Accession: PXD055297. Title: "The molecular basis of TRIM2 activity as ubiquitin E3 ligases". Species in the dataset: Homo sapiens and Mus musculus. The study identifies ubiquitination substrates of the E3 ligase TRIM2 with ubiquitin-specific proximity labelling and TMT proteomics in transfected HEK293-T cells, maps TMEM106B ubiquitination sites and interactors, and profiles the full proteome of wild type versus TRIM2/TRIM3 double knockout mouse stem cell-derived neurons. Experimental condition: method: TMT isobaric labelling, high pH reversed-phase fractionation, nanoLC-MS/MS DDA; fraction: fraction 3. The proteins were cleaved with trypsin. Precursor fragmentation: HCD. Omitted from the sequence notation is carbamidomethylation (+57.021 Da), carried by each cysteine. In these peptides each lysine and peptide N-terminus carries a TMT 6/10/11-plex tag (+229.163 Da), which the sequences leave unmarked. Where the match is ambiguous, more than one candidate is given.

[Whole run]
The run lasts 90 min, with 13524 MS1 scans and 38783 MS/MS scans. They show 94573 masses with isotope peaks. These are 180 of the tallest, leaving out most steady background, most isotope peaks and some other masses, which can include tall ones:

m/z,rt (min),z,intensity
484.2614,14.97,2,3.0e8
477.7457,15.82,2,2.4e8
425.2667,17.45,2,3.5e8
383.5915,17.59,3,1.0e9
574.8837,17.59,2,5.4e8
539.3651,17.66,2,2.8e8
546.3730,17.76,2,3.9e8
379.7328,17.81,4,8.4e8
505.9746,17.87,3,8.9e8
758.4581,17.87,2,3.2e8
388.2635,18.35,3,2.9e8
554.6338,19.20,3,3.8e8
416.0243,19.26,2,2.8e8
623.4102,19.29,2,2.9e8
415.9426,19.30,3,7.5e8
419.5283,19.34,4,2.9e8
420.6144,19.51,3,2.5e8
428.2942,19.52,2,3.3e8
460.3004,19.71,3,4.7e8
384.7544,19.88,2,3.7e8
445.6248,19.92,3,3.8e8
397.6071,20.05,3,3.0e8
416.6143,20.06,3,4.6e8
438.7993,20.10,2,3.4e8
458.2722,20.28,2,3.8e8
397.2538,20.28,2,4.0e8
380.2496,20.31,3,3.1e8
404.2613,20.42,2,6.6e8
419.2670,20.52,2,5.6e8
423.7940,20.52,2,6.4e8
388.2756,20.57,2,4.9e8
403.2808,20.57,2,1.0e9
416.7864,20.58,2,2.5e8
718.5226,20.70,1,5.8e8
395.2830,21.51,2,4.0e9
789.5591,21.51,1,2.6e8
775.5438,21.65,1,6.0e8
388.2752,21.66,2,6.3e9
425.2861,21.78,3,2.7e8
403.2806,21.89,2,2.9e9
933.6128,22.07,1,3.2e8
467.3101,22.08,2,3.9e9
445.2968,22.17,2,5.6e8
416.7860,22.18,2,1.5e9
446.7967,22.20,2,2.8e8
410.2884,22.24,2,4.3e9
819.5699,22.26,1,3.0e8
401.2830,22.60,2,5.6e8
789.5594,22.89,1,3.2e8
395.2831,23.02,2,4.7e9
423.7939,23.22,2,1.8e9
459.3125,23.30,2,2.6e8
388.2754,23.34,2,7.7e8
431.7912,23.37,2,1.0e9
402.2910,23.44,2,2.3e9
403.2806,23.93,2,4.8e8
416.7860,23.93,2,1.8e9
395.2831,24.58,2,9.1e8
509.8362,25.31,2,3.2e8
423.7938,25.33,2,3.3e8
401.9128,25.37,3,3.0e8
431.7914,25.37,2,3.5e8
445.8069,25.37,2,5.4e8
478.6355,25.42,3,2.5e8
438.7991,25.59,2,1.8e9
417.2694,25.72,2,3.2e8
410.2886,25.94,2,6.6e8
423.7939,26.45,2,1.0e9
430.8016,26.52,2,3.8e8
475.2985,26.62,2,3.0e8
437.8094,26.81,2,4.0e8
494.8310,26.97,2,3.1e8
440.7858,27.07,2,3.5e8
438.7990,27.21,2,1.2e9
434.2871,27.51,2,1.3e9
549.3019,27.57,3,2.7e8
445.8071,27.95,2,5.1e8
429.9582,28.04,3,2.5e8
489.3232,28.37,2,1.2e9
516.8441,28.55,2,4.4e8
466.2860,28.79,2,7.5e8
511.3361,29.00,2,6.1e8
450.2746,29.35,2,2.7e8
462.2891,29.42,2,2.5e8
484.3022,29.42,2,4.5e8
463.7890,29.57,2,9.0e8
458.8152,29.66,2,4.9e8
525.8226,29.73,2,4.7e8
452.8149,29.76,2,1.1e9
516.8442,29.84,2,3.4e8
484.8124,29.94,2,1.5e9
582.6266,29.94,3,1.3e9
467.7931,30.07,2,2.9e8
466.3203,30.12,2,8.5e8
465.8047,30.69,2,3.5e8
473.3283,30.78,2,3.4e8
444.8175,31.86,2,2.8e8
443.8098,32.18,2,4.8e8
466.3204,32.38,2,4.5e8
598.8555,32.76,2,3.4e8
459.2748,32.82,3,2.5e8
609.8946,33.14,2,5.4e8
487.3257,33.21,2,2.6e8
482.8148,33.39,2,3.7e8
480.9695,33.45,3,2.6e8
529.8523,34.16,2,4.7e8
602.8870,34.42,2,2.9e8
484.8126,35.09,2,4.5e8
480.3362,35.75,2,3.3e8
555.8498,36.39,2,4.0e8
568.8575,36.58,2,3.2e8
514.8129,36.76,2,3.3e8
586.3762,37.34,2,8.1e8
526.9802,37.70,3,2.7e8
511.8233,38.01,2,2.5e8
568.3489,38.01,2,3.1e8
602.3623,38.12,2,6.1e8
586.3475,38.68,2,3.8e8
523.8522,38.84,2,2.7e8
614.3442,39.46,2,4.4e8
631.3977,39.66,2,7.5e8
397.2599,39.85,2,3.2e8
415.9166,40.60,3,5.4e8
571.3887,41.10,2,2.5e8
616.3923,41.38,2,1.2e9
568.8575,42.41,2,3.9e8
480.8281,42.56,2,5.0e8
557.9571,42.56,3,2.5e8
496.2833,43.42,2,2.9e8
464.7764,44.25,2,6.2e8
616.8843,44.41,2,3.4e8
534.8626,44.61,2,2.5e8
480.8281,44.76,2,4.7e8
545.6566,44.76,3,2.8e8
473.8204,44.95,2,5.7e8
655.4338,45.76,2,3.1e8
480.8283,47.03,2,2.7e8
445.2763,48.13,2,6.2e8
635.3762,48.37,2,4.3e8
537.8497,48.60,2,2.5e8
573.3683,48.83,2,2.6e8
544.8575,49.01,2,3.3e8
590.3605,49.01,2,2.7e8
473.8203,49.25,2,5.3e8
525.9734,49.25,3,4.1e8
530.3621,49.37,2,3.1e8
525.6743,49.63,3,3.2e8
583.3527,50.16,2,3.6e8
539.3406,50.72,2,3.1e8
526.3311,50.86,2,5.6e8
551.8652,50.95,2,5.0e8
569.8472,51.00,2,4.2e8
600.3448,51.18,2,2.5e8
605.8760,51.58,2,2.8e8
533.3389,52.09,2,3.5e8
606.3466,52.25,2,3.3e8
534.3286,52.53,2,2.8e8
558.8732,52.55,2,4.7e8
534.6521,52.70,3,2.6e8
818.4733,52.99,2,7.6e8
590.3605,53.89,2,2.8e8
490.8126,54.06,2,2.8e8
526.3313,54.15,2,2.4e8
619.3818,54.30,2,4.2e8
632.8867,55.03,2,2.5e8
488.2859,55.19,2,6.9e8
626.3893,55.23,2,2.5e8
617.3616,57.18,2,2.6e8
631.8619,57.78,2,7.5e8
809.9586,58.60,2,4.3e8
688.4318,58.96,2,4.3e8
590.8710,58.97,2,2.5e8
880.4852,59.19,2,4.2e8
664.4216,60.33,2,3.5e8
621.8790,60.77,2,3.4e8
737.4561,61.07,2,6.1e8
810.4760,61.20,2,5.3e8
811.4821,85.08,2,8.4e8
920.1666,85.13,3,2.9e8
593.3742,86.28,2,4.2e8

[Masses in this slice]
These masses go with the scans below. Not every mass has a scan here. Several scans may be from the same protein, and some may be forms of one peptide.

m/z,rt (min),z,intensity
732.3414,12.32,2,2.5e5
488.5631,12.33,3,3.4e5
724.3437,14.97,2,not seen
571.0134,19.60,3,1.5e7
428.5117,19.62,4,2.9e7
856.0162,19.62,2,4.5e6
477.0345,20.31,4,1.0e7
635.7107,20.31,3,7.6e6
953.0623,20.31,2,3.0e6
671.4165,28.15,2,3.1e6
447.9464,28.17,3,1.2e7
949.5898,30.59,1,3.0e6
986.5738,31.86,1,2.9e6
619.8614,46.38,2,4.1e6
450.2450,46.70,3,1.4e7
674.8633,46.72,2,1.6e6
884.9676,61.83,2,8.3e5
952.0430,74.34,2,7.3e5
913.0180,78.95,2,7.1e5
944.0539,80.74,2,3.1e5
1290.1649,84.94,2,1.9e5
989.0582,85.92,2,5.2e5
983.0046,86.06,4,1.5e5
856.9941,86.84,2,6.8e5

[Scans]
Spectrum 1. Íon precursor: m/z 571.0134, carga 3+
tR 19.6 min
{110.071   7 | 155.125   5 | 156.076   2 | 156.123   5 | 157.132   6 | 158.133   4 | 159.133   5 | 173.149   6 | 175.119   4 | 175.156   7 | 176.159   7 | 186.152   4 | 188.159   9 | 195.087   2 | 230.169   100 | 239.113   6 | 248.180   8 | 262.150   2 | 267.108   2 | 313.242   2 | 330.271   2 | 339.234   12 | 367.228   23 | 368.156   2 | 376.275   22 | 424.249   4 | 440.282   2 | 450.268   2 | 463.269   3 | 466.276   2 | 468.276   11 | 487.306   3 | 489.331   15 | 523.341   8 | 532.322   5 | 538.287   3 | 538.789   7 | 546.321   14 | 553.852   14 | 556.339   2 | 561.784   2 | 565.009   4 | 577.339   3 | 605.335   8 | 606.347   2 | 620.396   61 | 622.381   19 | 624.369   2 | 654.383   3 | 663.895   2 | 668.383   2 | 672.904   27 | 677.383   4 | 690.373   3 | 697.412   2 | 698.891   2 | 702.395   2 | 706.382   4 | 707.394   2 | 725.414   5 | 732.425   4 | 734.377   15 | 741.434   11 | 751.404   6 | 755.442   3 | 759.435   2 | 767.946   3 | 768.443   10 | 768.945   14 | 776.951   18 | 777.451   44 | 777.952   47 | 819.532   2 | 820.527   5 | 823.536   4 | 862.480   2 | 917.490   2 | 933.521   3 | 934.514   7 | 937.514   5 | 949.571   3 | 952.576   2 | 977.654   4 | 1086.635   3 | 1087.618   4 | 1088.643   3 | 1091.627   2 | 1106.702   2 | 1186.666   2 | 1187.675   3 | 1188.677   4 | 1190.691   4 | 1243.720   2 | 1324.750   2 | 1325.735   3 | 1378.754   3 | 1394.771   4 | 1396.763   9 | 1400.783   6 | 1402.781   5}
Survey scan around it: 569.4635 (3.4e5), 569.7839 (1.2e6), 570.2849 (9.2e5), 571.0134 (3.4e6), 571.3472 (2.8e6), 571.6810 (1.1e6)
ID: HTHEKPFK [99%]
Labelled peaks: 110.07 is immonium H | 230.17 is whole tag | 339.23 is a1 | 367.23 is b1 | 368.16 is internal THE | 376.28 is y1 | 440.28 is a2 | 450.27 is b2-H2O | 468.28 is b2 | 489.33 is y4^2+ | 523.34 is y2 | 546.32 is b5^2+ | 553.85 is y5^2+ | 565.01 is precursor-H2O^3+ | 577.34 is a3 | 605.34 is b3 | 620.40 is y3 | 622.38 is y6^2+ | 624.37 is internal HEK | 663.90 is y7-H2O^2+ | 668.38 is b7^2+ | 672.90 is y7^2+ | 706.38 is a4 | 725.41 is internal THEK | 734.38 is b4 | 977.65 is y4 | 1091.63 is b5 | 1106.70 is y5 | 1188.68 is b6

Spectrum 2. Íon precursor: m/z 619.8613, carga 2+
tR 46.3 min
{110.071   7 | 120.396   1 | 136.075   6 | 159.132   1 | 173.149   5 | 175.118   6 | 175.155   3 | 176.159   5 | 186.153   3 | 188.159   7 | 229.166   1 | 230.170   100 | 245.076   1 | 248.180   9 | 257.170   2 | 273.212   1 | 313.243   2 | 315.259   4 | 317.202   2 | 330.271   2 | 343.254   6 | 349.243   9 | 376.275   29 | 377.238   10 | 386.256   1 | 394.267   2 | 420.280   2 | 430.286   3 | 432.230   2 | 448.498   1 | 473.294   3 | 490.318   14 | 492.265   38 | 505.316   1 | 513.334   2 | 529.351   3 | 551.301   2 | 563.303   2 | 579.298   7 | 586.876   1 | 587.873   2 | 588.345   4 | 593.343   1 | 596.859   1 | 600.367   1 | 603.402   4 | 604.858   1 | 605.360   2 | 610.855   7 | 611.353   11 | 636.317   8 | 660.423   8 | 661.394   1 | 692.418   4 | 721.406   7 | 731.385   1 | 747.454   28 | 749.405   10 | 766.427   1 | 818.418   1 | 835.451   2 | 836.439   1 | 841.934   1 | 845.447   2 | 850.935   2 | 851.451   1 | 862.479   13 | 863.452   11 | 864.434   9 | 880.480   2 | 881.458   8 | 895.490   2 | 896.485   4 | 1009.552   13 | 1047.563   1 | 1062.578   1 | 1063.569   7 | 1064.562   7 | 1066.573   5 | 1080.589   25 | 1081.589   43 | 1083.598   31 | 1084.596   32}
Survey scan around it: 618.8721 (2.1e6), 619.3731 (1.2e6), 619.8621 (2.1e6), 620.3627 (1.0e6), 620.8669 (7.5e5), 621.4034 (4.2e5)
ID: FDSGLNK [99%]
Labelled peaks: 230.17 is whole tag | 349.24 is a1 | 376.28 is y1 | 377.24 is b1 | 473.29 is y2-NH3 | 490.32 is y2 | 492.27 is b2 | 551.30 is a3 | 579.30 is b3 | 603.40 is y3 | 610.86 is precursor-H2O^2+ | 611.35 is precursor-NH3^2+ | 636.32 is b4 | 660.42 is y4 | 721.41 is a5 | 731.39 is b5-H2O | 747.45 is y5 | 749.41 is b5 | 835.45 is a6 | 862.48 is y6 | 863.45 is b6

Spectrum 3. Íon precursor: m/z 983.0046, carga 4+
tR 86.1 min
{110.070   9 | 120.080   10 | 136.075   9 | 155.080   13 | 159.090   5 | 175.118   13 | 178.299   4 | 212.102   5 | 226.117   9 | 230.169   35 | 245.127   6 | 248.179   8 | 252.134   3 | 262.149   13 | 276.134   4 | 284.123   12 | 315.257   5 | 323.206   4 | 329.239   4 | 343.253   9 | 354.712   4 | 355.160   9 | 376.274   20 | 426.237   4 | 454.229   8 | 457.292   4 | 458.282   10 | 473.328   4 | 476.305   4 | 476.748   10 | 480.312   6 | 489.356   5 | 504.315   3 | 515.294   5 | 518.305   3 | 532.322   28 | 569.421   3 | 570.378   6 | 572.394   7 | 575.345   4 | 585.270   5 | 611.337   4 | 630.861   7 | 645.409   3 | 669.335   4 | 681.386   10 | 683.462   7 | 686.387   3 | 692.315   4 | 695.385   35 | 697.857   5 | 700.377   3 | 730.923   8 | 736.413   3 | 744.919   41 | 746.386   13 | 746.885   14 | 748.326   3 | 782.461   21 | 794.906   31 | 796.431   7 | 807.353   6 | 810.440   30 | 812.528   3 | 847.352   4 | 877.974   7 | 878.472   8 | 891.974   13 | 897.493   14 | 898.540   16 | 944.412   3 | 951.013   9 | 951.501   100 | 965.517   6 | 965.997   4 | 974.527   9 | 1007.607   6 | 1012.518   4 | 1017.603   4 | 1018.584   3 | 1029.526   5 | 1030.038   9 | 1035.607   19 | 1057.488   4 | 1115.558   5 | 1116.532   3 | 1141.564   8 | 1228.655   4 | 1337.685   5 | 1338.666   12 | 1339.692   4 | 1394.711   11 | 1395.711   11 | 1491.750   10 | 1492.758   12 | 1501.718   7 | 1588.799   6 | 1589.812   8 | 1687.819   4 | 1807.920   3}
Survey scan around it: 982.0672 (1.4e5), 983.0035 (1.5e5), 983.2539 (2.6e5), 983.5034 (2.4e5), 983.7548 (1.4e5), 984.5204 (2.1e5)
ID: LNLLQSHPQEVMYFQPGEPPGPVEDDHIPFLR [99%]
Labelled peaks: 110.07 is immonium H | 120.08 is immonium F | 136.08 is immonium Y | 155.08 is internal PG | 175.12 is y1 | 226.12 is internal PQ | 230.17 is whole tag | 245.13 is internal PF | 252.13 is internal PPG | 276.13 is internal FQ | 284.12 is internal PGE | 315.26 is a1 | 323.21 is y5^2+ | 343.25 is b1 | 355.16 is internal PQE | 454.23 is internal PQEV | 457.29 is b2 | 515.29 is y4-NH3 | 518.31 is b7^2+ | 532.32 is y4 | 570.38 is b3 | 585.27 is internal PQEVM | 630.86 is b9^2+ | 645.41 is y5 | 669.34 is y11^2+ | 683.46 is b4 | 686.39 is b10-H2O^2+ | 695.39 is b10^2+ | 697.86 is y12^2+ | 736.41 is b11-NH3^2+ | 744.92 is b11^2+ | 746.39 is y13^2+ | 746.89 is y13^2+ isotope | 748.33 is internal PQEVMY | 782.46 is y6 | 794.91 is y14^2+ | 810.44 is b12^2+ | 891.97 is b13^2+ | 897.49 is y7 | 898.54 is b6 | 965.52 is b14^2+ | 1012.52 is y8 | 1017.60 is b7-H2O | 1018.58 is b7-NH3 | 1029.53 is b15^2+ | 1035.61 is b7 | 1141.56 is y9 | 1337.69 is y11 | 1394.71 is y12 | 1395.71 is y12 isotope | 1491.75 is y13 | 1492.76 is y13 isotope | 1588.80 is y14 | 1589.81 is y14 isotope

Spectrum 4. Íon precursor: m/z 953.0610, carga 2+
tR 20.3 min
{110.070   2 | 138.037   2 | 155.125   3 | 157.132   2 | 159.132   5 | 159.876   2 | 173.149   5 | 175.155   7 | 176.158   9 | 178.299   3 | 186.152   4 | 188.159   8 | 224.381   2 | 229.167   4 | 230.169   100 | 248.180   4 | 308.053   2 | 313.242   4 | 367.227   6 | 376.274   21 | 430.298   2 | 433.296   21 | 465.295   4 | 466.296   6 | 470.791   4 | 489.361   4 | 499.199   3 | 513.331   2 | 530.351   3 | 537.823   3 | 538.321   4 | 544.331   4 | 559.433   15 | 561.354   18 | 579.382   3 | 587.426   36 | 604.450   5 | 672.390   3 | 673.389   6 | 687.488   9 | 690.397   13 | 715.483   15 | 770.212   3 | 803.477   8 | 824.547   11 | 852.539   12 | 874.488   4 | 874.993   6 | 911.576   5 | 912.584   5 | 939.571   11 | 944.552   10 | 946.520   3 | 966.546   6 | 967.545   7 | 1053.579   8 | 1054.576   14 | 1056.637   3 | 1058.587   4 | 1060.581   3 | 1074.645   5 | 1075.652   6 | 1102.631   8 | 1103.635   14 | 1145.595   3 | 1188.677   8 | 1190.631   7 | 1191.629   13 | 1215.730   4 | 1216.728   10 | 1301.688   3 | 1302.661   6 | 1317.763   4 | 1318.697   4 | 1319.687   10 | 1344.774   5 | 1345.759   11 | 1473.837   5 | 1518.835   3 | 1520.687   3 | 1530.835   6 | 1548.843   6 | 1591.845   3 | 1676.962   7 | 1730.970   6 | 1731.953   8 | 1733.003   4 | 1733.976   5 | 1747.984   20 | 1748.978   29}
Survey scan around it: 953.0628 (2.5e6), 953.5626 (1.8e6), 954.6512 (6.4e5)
ID: KQHSYIEQGK [99%]
Labelled peaks: 110.07 is immonium H | 230.17 is whole tag | 376.27 is y1 | 433.30 is y2 | 544.33 is y3-NH3 | 559.43 is a1 | 561.35 is y3 | 587.43 is b1 | 672.39 is y4-H2O | 687.49 is a2 | 690.40 is y4 | 715.48 is b2 | 803.48 is y5 | 824.55 is a3 | 852.54 is b3 | 911.58 is a4 | 912.58 is a4 isotope | 939.57 is b4 | 944.55 is precursor-NH3^2+ | 966.55 is y6 | 967.55 is y6 isotope | 1053.58 is y7 | 1074.65 is a5 | 1075.65 is a5 isotope | 1102.63 is b5 | 1190.63 is y8 | 1215.73 is b6 | 1301.69 is y9-NH3 | 1318.70 is y9 | 1344.77 is b7

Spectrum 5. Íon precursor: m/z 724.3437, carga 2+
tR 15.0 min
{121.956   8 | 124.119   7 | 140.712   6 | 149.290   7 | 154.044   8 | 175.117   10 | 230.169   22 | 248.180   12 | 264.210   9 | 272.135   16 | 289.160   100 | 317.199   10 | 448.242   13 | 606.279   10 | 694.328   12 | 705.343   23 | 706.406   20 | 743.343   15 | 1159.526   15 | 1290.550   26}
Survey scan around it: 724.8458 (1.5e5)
ID: SMQEHTTDNR [99%]
Labelled peaks: 175.12 is y1 | 230.17 is whole tag | 272.14 is y2-NH3 | 289.16 is y2 | 317.20 is b1 | 448.24 is b2 | 606.28 is y5 | 705.34 is b4 | 743.34 is y6 | 1159.53 is b8

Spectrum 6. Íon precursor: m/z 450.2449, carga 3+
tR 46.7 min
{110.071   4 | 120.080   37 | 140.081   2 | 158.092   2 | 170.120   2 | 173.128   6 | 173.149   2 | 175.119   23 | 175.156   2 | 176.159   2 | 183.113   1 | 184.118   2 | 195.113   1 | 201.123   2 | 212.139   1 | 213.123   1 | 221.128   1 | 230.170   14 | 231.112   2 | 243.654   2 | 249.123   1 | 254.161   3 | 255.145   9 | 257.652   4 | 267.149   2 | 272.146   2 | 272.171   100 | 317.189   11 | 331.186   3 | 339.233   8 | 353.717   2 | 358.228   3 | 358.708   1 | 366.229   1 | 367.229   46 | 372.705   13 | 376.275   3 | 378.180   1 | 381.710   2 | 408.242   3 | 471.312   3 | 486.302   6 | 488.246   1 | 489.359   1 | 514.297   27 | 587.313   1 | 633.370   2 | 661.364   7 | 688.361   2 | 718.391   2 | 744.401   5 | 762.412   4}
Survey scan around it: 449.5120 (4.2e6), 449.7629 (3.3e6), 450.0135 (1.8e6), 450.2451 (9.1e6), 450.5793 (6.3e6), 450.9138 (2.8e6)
ID: HFFTVTDPR [99%]
Labelled peaks: 110.07 is immonium H | 120.08 is immonium F | 158.09 is y1-NH3 | 173.13 is internal TV-CO | 175.12 is y1 | 183.11 is internal TV-H2O | 184.12 is b1^2+ | 201.12 is internal TV | 221.13 is internal FT-CO | 230.17 is whole tag | 231.11 is internal FT-H2O | 249.12 is internal FT | 254.16 is y2-H2O | 255.15 is y2-NH3 | 257.65 is b2^2+ | 272.17 is y2 | 331.19 is b3^2+ | 339.23 is a1 | 367.23 is b1 | 372.71 is b4-H2O^2+ | 381.71 is b4^2+ | 486.30 is a2 | 488.25 is y4 | 514.30 is b2 | 587.31 is y5 | 633.37 is a3 | 661.36 is b3 | 688.36 is y6 | 744.40 is b4-H2O | 762.41 is b4

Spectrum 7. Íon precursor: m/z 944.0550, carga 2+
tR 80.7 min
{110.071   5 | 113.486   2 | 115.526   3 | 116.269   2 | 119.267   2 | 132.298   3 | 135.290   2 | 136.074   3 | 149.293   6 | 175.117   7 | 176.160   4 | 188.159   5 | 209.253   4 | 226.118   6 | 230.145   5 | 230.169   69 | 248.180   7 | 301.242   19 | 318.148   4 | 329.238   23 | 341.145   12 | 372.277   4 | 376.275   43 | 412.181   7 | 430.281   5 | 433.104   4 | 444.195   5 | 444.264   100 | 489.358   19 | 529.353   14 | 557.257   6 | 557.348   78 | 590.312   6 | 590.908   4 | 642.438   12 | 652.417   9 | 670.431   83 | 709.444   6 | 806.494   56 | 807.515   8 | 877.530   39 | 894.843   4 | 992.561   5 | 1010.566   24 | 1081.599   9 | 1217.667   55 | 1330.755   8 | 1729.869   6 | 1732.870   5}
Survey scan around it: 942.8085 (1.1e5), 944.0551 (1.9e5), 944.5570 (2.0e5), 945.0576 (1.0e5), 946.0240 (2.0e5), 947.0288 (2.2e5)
ID: VDLLPQDAPGYLK [99%]
Labelled peaks: 136.07 is immonium Y | 226.12 is internal PQ | 230.17 is whole tag | 301.24 is a1 | 329.24 is b1 | 341.15 is internal PQD | 376.28 is y1 | 412.18 is internal PQDA | 444.26 is b2 | 489.36 is y2 | 529.35 is a3 | 557.35 is b3 | 642.44 is a4 | 652.42 is y3 | 670.43 is b4 | 709.44 is y4 | 806.49 is y5 | 877.53 is y6 | 992.56 is y7 | 1010.57 is b7 | 1081.60 is b8 | 1217.67 is y9 | 1330.76 is y10

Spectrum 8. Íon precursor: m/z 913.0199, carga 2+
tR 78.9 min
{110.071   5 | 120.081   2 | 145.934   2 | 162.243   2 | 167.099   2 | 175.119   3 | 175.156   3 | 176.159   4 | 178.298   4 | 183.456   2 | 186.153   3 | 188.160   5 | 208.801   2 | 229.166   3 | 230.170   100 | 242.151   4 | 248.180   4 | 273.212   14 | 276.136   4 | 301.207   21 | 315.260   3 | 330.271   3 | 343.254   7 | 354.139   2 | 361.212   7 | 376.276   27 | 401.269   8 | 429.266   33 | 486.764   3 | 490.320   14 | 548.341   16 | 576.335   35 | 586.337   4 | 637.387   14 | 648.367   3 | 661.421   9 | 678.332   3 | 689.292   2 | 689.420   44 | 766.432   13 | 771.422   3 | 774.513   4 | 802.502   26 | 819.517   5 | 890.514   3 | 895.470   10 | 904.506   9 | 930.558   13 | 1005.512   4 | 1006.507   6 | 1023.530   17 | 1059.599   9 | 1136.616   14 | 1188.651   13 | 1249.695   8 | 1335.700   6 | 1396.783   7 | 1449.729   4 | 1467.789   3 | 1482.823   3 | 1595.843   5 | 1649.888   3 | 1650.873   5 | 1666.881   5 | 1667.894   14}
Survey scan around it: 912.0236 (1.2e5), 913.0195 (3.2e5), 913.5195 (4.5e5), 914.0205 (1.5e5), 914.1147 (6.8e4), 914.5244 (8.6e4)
ID: AQFLIQEEFNK [99%]
Labelled peaks: 120.08 is immonium F | 230.17 is whole tag | 242.15 is internal IQ | 273.21 is a1 | 276.14 is internal QF | 301.21 is b1 | 376.28 is y1 | 401.27 is a2 | 429.27 is b2 | 490.32 is y2 | 548.34 is a3 | 576.34 is b3 | 637.39 is y3 | 661.42 is a4 | 689.42 is b4 | 766.43 is y4 | 774.51 is a5 | 802.50 is b5 | 895.47 is y5 | 904.51 is precursor-NH3^2+ | 930.56 is b6 | 1005.51 is y6-H2O | 1006.51 is y6-NH3 | 1023.53 is y6 | 1059.60 is b7 | 1136.62 is y7 | 1188.65 is b8 | 1249.70 is y8 | 1335.70 is b9 | 1396.78 is y9

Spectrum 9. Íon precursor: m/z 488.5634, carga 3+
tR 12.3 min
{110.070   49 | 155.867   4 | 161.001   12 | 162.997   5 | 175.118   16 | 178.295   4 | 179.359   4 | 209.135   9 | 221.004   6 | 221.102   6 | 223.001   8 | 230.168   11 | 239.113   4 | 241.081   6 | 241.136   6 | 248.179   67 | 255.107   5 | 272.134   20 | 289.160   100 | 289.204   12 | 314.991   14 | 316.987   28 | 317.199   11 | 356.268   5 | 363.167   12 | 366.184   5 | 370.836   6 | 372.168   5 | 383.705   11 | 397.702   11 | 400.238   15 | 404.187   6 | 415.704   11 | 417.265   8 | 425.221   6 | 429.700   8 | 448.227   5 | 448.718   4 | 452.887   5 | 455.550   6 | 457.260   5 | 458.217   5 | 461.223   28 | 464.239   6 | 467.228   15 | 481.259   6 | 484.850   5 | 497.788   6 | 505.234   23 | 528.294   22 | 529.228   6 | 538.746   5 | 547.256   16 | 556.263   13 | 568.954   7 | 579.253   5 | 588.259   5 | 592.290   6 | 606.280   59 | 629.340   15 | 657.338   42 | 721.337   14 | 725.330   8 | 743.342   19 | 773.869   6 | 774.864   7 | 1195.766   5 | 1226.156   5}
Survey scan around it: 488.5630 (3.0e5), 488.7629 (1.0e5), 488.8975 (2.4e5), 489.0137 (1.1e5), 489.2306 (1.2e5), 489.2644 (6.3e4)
Against scan 5, the neutral mass is about 16.00 Da heavier. The peaks in common include scan 5's b1, y1, y2, y5 and y6. Moved by the same mass: that scan's b2 to 464.24, b4 to 721.34.
ID: SM(+15.99)QEHTTDNR [99%]
Labelled peaks: 110.07 is immonium H | 175.12 is y1 | 221.10 is internal HT-H2O | 230.17 is whole tag | 239.11 is internal HT | 272.13 is y2-NH3 | 289.16 is y2 | 289.20 is a1 | 317.20 is b1 | 363.17 is y6-H2O^2+ | 372.17 is y6^2+ | 400.24 is b2-CH4SO | 404.19 is y3 | 429.70 is b5^2+ | 464.24 is b2 | 467.23 is precursor-CH4SO^3+ | 505.23 is y4 | 528.29 is b3-CH4SO | 579.25 is b8-H2O^2+ | 588.26 is b8^2+ | 592.29 is b3 | 606.28 is y5 | 657.34 is b4-CH4SO | 721.34 is b4 | 725.33 is y6-H2O | 743.34 is y6

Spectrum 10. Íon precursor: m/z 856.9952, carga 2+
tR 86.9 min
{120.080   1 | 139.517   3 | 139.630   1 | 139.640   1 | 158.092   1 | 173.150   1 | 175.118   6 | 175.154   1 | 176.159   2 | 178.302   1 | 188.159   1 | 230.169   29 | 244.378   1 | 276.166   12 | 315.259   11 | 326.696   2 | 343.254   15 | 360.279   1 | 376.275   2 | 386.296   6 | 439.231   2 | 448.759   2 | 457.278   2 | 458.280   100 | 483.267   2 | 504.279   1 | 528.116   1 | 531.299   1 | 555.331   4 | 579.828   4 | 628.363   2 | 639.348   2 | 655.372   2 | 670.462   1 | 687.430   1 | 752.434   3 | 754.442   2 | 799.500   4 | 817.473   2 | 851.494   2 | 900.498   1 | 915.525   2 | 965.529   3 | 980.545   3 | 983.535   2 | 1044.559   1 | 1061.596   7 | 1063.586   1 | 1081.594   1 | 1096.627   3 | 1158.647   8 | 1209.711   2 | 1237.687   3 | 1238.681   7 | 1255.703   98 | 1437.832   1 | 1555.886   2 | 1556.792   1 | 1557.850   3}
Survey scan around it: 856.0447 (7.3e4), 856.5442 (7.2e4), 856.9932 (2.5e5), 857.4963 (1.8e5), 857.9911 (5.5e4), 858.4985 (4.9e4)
ID: LDPPPFSLIVETR [99%]
Labelled peaks: 120.08 is immonium F | 158.09 is y1-NH3 | 175.12 is y1 | 230.17 is whole tag | 276.17 is y2 | 315.26 is a1 | 343.25 is b1 | 439.23 is internal PPPF | 458.28 is b2 | 504.28 is y4 | 531.30 is y9^2+ | 555.33 is b3 | 579.83 is y10^2+ | 628.36 is y11^2+ | 639.35 is internal PPPFSL | 817.47 is y7 | 965.53 is b7-H2O | 983.54 is b7 | 1044.56 is y9-NH3 | 1061.60 is y9 | 1096.63 is b8 | 1158.65 is y10 | 1209.71 is b9 | 1237.69 is y11-H2O | 1238.68 is y11-NH3 | 1255.70 is y11 | 1437.83 is b11

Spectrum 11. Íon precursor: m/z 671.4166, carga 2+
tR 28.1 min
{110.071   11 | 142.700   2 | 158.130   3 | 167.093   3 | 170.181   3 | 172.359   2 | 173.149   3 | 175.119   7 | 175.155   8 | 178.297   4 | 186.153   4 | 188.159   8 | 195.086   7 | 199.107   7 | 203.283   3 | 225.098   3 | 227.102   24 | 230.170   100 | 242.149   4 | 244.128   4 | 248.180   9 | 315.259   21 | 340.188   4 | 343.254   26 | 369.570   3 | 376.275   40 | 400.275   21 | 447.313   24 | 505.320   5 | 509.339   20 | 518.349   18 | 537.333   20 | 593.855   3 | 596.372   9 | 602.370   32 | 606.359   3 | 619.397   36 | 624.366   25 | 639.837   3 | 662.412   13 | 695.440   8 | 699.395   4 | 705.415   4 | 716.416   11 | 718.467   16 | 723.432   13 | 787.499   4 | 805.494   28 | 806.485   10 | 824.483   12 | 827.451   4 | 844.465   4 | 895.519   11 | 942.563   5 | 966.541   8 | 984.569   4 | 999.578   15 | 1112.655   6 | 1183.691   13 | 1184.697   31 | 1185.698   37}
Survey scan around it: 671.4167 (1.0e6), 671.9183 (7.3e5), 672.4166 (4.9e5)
ID: LGHSVTAAK [99%]
Labelled peaks: 110.07 is immonium H | 167.09 is internal GH-CO | 195.09 is internal GH | 225.10 is internal HS | 230.17 is whole tag | 244.13 is internal TAA | 315.26 is a1 | 343.25 is b1 | 376.28 is y1 | 400.28 is b2 | 447.31 is y2 | 509.34 is a3 | 518.35 is y3 | 537.33 is b3 | 596.37 is a4 | 602.37 is y4-NH3 | 606.36 is b4-H2O | 619.40 is y4 | 624.37 is b4 | 662.41 is precursor-H2O^2+ | 695.44 is a5 | 718.47 is y5 | 723.43 is b5 | 805.49 is y6 | 824.48 is b6 | 895.52 is b7 | 942.56 is y7 | 999.58 is y8

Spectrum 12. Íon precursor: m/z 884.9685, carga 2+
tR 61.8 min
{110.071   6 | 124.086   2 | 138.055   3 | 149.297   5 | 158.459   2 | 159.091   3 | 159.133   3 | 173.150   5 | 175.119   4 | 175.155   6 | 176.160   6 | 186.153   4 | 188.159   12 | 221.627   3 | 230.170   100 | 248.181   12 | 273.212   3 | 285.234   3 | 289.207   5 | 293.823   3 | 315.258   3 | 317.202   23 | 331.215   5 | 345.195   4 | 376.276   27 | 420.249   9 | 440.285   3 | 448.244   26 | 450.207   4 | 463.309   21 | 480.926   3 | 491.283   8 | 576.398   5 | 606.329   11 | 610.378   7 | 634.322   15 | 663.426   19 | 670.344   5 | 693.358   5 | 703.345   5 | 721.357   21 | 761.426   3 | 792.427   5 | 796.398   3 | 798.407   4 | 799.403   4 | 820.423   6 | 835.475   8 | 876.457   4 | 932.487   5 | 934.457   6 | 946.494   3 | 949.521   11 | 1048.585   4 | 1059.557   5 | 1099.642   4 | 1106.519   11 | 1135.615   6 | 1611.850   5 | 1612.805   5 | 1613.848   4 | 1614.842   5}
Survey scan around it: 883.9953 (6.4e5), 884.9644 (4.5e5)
ID: SMWSVNGDSISK [99%]
Labelled peaks: 159.09 is immonium W | 230.17 is whole tag | 289.21 is a1 | 317.20 is b1 | 376.28 is y1 | 420.25 is a2 | 448.24 is b2 | 463.31 is y2 | 576.40 is y3 | 606.33 is a3 | 634.32 is b3 | 663.43 is y4 | 693.36 is a4 | 703.35 is b4-H2O | 721.36 is b4 | 761.43 is y5-NH3 | 792.43 is a5 | 820.42 is b5 | 835.48 is y6 | 876.46 is precursor-NH3^2+ | 932.49 is y7-NH3 | 949.52 is y7 | 1048.59 is y8 | 1106.52 is b8 | 1135.62 is y9

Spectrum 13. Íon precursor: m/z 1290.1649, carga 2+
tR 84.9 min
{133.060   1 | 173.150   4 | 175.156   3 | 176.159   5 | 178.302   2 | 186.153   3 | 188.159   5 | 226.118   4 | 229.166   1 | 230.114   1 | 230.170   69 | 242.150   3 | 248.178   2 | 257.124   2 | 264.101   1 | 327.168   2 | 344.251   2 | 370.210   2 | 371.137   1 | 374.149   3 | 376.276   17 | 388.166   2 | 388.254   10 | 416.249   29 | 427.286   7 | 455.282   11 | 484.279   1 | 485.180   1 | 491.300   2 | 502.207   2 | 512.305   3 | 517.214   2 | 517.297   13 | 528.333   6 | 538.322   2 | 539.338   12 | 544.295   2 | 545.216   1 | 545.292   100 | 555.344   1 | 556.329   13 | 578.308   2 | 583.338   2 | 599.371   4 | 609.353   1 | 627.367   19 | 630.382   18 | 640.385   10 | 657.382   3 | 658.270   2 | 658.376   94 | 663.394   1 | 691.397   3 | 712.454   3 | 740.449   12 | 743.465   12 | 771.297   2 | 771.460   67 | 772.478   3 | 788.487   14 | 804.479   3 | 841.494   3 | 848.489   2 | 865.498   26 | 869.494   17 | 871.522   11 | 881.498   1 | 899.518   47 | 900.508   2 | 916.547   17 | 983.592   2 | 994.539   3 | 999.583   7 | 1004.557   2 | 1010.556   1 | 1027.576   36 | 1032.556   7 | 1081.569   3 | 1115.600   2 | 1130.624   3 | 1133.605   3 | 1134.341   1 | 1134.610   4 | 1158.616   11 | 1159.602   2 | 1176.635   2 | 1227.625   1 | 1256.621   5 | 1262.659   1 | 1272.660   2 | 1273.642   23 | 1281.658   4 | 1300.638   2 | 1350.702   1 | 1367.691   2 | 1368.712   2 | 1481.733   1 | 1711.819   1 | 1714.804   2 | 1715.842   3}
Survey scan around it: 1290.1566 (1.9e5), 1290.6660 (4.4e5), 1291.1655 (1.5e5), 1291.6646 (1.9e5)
ID: PQTALEYTFSMSEPQTYK [99%]
Labelled peaks: 230.17 is whole tag | 327.17 is internal PQT | 376.28 is y1 | 427.29 is a2 | 455.28 is b2 | 528.33 is a3 | 538.32 is b3-H2O | 539.34 is y2 | 556.33 is b3 | 599.37 is a4 | 609.35 is b4-H2O | 627.37 is b4 | 640.39 is y3 | 712.45 is a5 | 740.45 is b5 | 841.49 is a6 | 865.50 is y5 | 869.49 is b6 | 994.54 is y6 | 1004.56 is a7 | 1032.56 is b7 | 1081.57 is y7 | 1115.60 is b8-H2O | 1133.61 is b8 | 1134.61 is b8 isotope | 1262.66 is b9-H2O | 1367.69 is b10 | 1714.80 is b13

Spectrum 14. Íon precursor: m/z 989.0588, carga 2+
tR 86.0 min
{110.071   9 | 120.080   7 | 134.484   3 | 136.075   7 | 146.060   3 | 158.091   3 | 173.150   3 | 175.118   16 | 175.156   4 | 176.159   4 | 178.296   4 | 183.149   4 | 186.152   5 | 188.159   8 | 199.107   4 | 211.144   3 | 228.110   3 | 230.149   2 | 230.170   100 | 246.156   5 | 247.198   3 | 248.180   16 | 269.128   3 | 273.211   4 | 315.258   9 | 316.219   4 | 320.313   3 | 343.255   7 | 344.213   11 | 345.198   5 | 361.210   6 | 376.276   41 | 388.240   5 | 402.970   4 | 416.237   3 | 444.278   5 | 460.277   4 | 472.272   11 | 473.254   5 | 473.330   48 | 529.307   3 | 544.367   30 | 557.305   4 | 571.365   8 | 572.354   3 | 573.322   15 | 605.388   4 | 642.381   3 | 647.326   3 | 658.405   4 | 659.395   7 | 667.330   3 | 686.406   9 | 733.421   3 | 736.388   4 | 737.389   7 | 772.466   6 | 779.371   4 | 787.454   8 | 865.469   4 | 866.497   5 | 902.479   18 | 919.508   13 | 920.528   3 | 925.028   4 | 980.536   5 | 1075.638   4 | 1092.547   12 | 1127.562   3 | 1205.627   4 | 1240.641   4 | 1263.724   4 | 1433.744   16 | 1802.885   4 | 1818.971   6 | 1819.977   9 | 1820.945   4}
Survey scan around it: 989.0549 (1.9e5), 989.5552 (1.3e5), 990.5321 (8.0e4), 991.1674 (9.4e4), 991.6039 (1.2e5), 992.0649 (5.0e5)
ID: NQTLTDW(+3.99)LLDAPK [90%]
Labelled peaks: 230.17 is whole tag | 316.22 is a1 | 344.21 is b1 | 376.28 is y1 | 444.28 is a2 | 472.27 is b2 | 473.33 is y2 | 544.37 is y3 | 573.32 is b3 | 658.41 is a4 | 659.40 is y4 | 686.41 is b4 | 772.47 is y5 | 787.45 is b5 | 902.48 is b6 | 980.54 is precursor-NH3^2+ | 1075.64 is y7 | 1092.55 is b7 | 1205.63 is b8 | 1433.74 is b10

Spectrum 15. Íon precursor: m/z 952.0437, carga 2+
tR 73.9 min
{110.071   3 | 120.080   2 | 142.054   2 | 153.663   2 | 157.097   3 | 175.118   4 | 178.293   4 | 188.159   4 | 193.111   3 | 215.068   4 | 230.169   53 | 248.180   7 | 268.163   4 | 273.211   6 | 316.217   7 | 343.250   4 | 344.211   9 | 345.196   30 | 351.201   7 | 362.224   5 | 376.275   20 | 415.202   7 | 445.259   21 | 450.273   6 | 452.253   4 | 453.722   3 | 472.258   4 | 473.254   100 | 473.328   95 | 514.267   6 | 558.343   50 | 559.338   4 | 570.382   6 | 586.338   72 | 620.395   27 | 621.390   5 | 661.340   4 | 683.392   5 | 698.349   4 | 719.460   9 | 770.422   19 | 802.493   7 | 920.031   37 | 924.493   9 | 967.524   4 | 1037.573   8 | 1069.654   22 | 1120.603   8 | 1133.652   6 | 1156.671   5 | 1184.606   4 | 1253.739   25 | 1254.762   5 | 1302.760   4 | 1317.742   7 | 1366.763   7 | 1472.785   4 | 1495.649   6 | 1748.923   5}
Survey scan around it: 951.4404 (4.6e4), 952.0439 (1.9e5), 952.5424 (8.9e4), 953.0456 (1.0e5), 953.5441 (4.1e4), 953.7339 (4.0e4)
ID: DQIPSPGLM(+15.99)VFPK [99%]
Labelled peaks: 120.08 is immonium F | 230.17 is whole tag | 268.16 is internal PGL | 345.20 is b1 | 376.28 is y1 | 415.20 is internal PGLM(+15.99) | 445.26 is a2 | 473.25 is b2 | 473.33 is y2 | 514.27 is internal PGLM(+15.99)V | 558.34 is a3 | 586.34 is b3 | 620.40 is y3 | 661.34 is internal PGLM(+15.99)VF | 683.39 is b4 | 719.46 is y4 | 770.42 is b5 | 924.49 is b7 | 1037.57 is b8 | 1069.65 is y8-CH4SO | 1133.65 is y8 | 1184.61 is b9 | 1253.74 is y10-CH4SO | 1317.74 is y10

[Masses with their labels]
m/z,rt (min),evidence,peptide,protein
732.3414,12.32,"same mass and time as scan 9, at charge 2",SM(+15.99)QEHTTDNR,Synj1
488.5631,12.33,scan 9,SM(+15.99)QEHTTDNR,Synj1
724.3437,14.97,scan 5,SMQEHTTDNR,Synj1
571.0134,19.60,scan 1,HTHEKPFK,Ctcf (or a close relative)
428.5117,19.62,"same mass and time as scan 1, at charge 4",HTHEKPFK,Ctcf (or a close relative)
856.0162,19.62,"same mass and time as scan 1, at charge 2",HTHEKPFK,Ctcf (or a close relative)
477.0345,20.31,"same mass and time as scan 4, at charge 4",KQHSYIEQGK,Ctcf
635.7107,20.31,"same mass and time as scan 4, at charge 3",KQHSYIEQGK,Ctcf
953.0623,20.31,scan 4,KQHSYIEQGK,Ctcf
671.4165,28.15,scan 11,LGHSVTAAK,Sfxn3
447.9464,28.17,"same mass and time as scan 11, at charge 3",LGHSVTAAK,Sfxn3
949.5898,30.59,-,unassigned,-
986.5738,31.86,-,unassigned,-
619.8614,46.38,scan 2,FDSGLNK,Atp1b3
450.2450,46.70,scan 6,HFFTVTDPR,Sfxn3 (or a close relative)
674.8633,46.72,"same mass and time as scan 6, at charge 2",HFFTVTDPR,Sfxn3 (or a close relative)
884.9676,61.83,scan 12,SMWSVNGDSISK,Synj1
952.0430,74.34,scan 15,DQIPSPGLM(+15.99)VFPK,Atp1b3
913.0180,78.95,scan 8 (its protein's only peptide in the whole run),AQFLIQEEFNK,Usp25 (rests on one peptide)
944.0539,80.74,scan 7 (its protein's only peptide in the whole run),VDLLPQDAPGYLK,Noa1 (rests on one peptide)
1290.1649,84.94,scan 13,PQTALEYTFSMSEPQTYK,Atp1b3
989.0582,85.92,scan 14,NQTLTDW(+3.99)LLDAPK,Synj1
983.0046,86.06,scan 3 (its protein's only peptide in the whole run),LNLLQSHPQEVMYFQPGEPPGPVEDDHIPFLR,Qpctl (rests on one peptide)
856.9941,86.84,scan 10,LDPPPFSLIVETR,Synj1

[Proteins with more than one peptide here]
- Scans 1 and 4: 2 peptides of Transcriptional repressor CTCF (Ctcf, Q61164). These scans cover residues 345-352 and 458-467 of its 736 residues. 1 of the peptides could also come from a close relative.
- Scans 2, 13 and 15: 3 peptides of Sodium/potassium-transporting ATPase subunit beta-3 (Atp1b3, P97370). These scans cover residues 74-104 and 236-242 of its 278 residues.
- Scans 5, 9, 10, 12 and 14: 4 peptides of Synaptojanin-1 (Synj1, Q8CHC4). These scans cover residues 13-25, 148-157, 427-438 and 555-567 of its 1574 residues.
- Scans 6 and 11: 2 peptides of Sideroflexin-3 (Sfxn3, Q91V61). These scans cover residues 26-34 and 214-222 of its 321 residues. 1 of the peptides could also come from a close relative.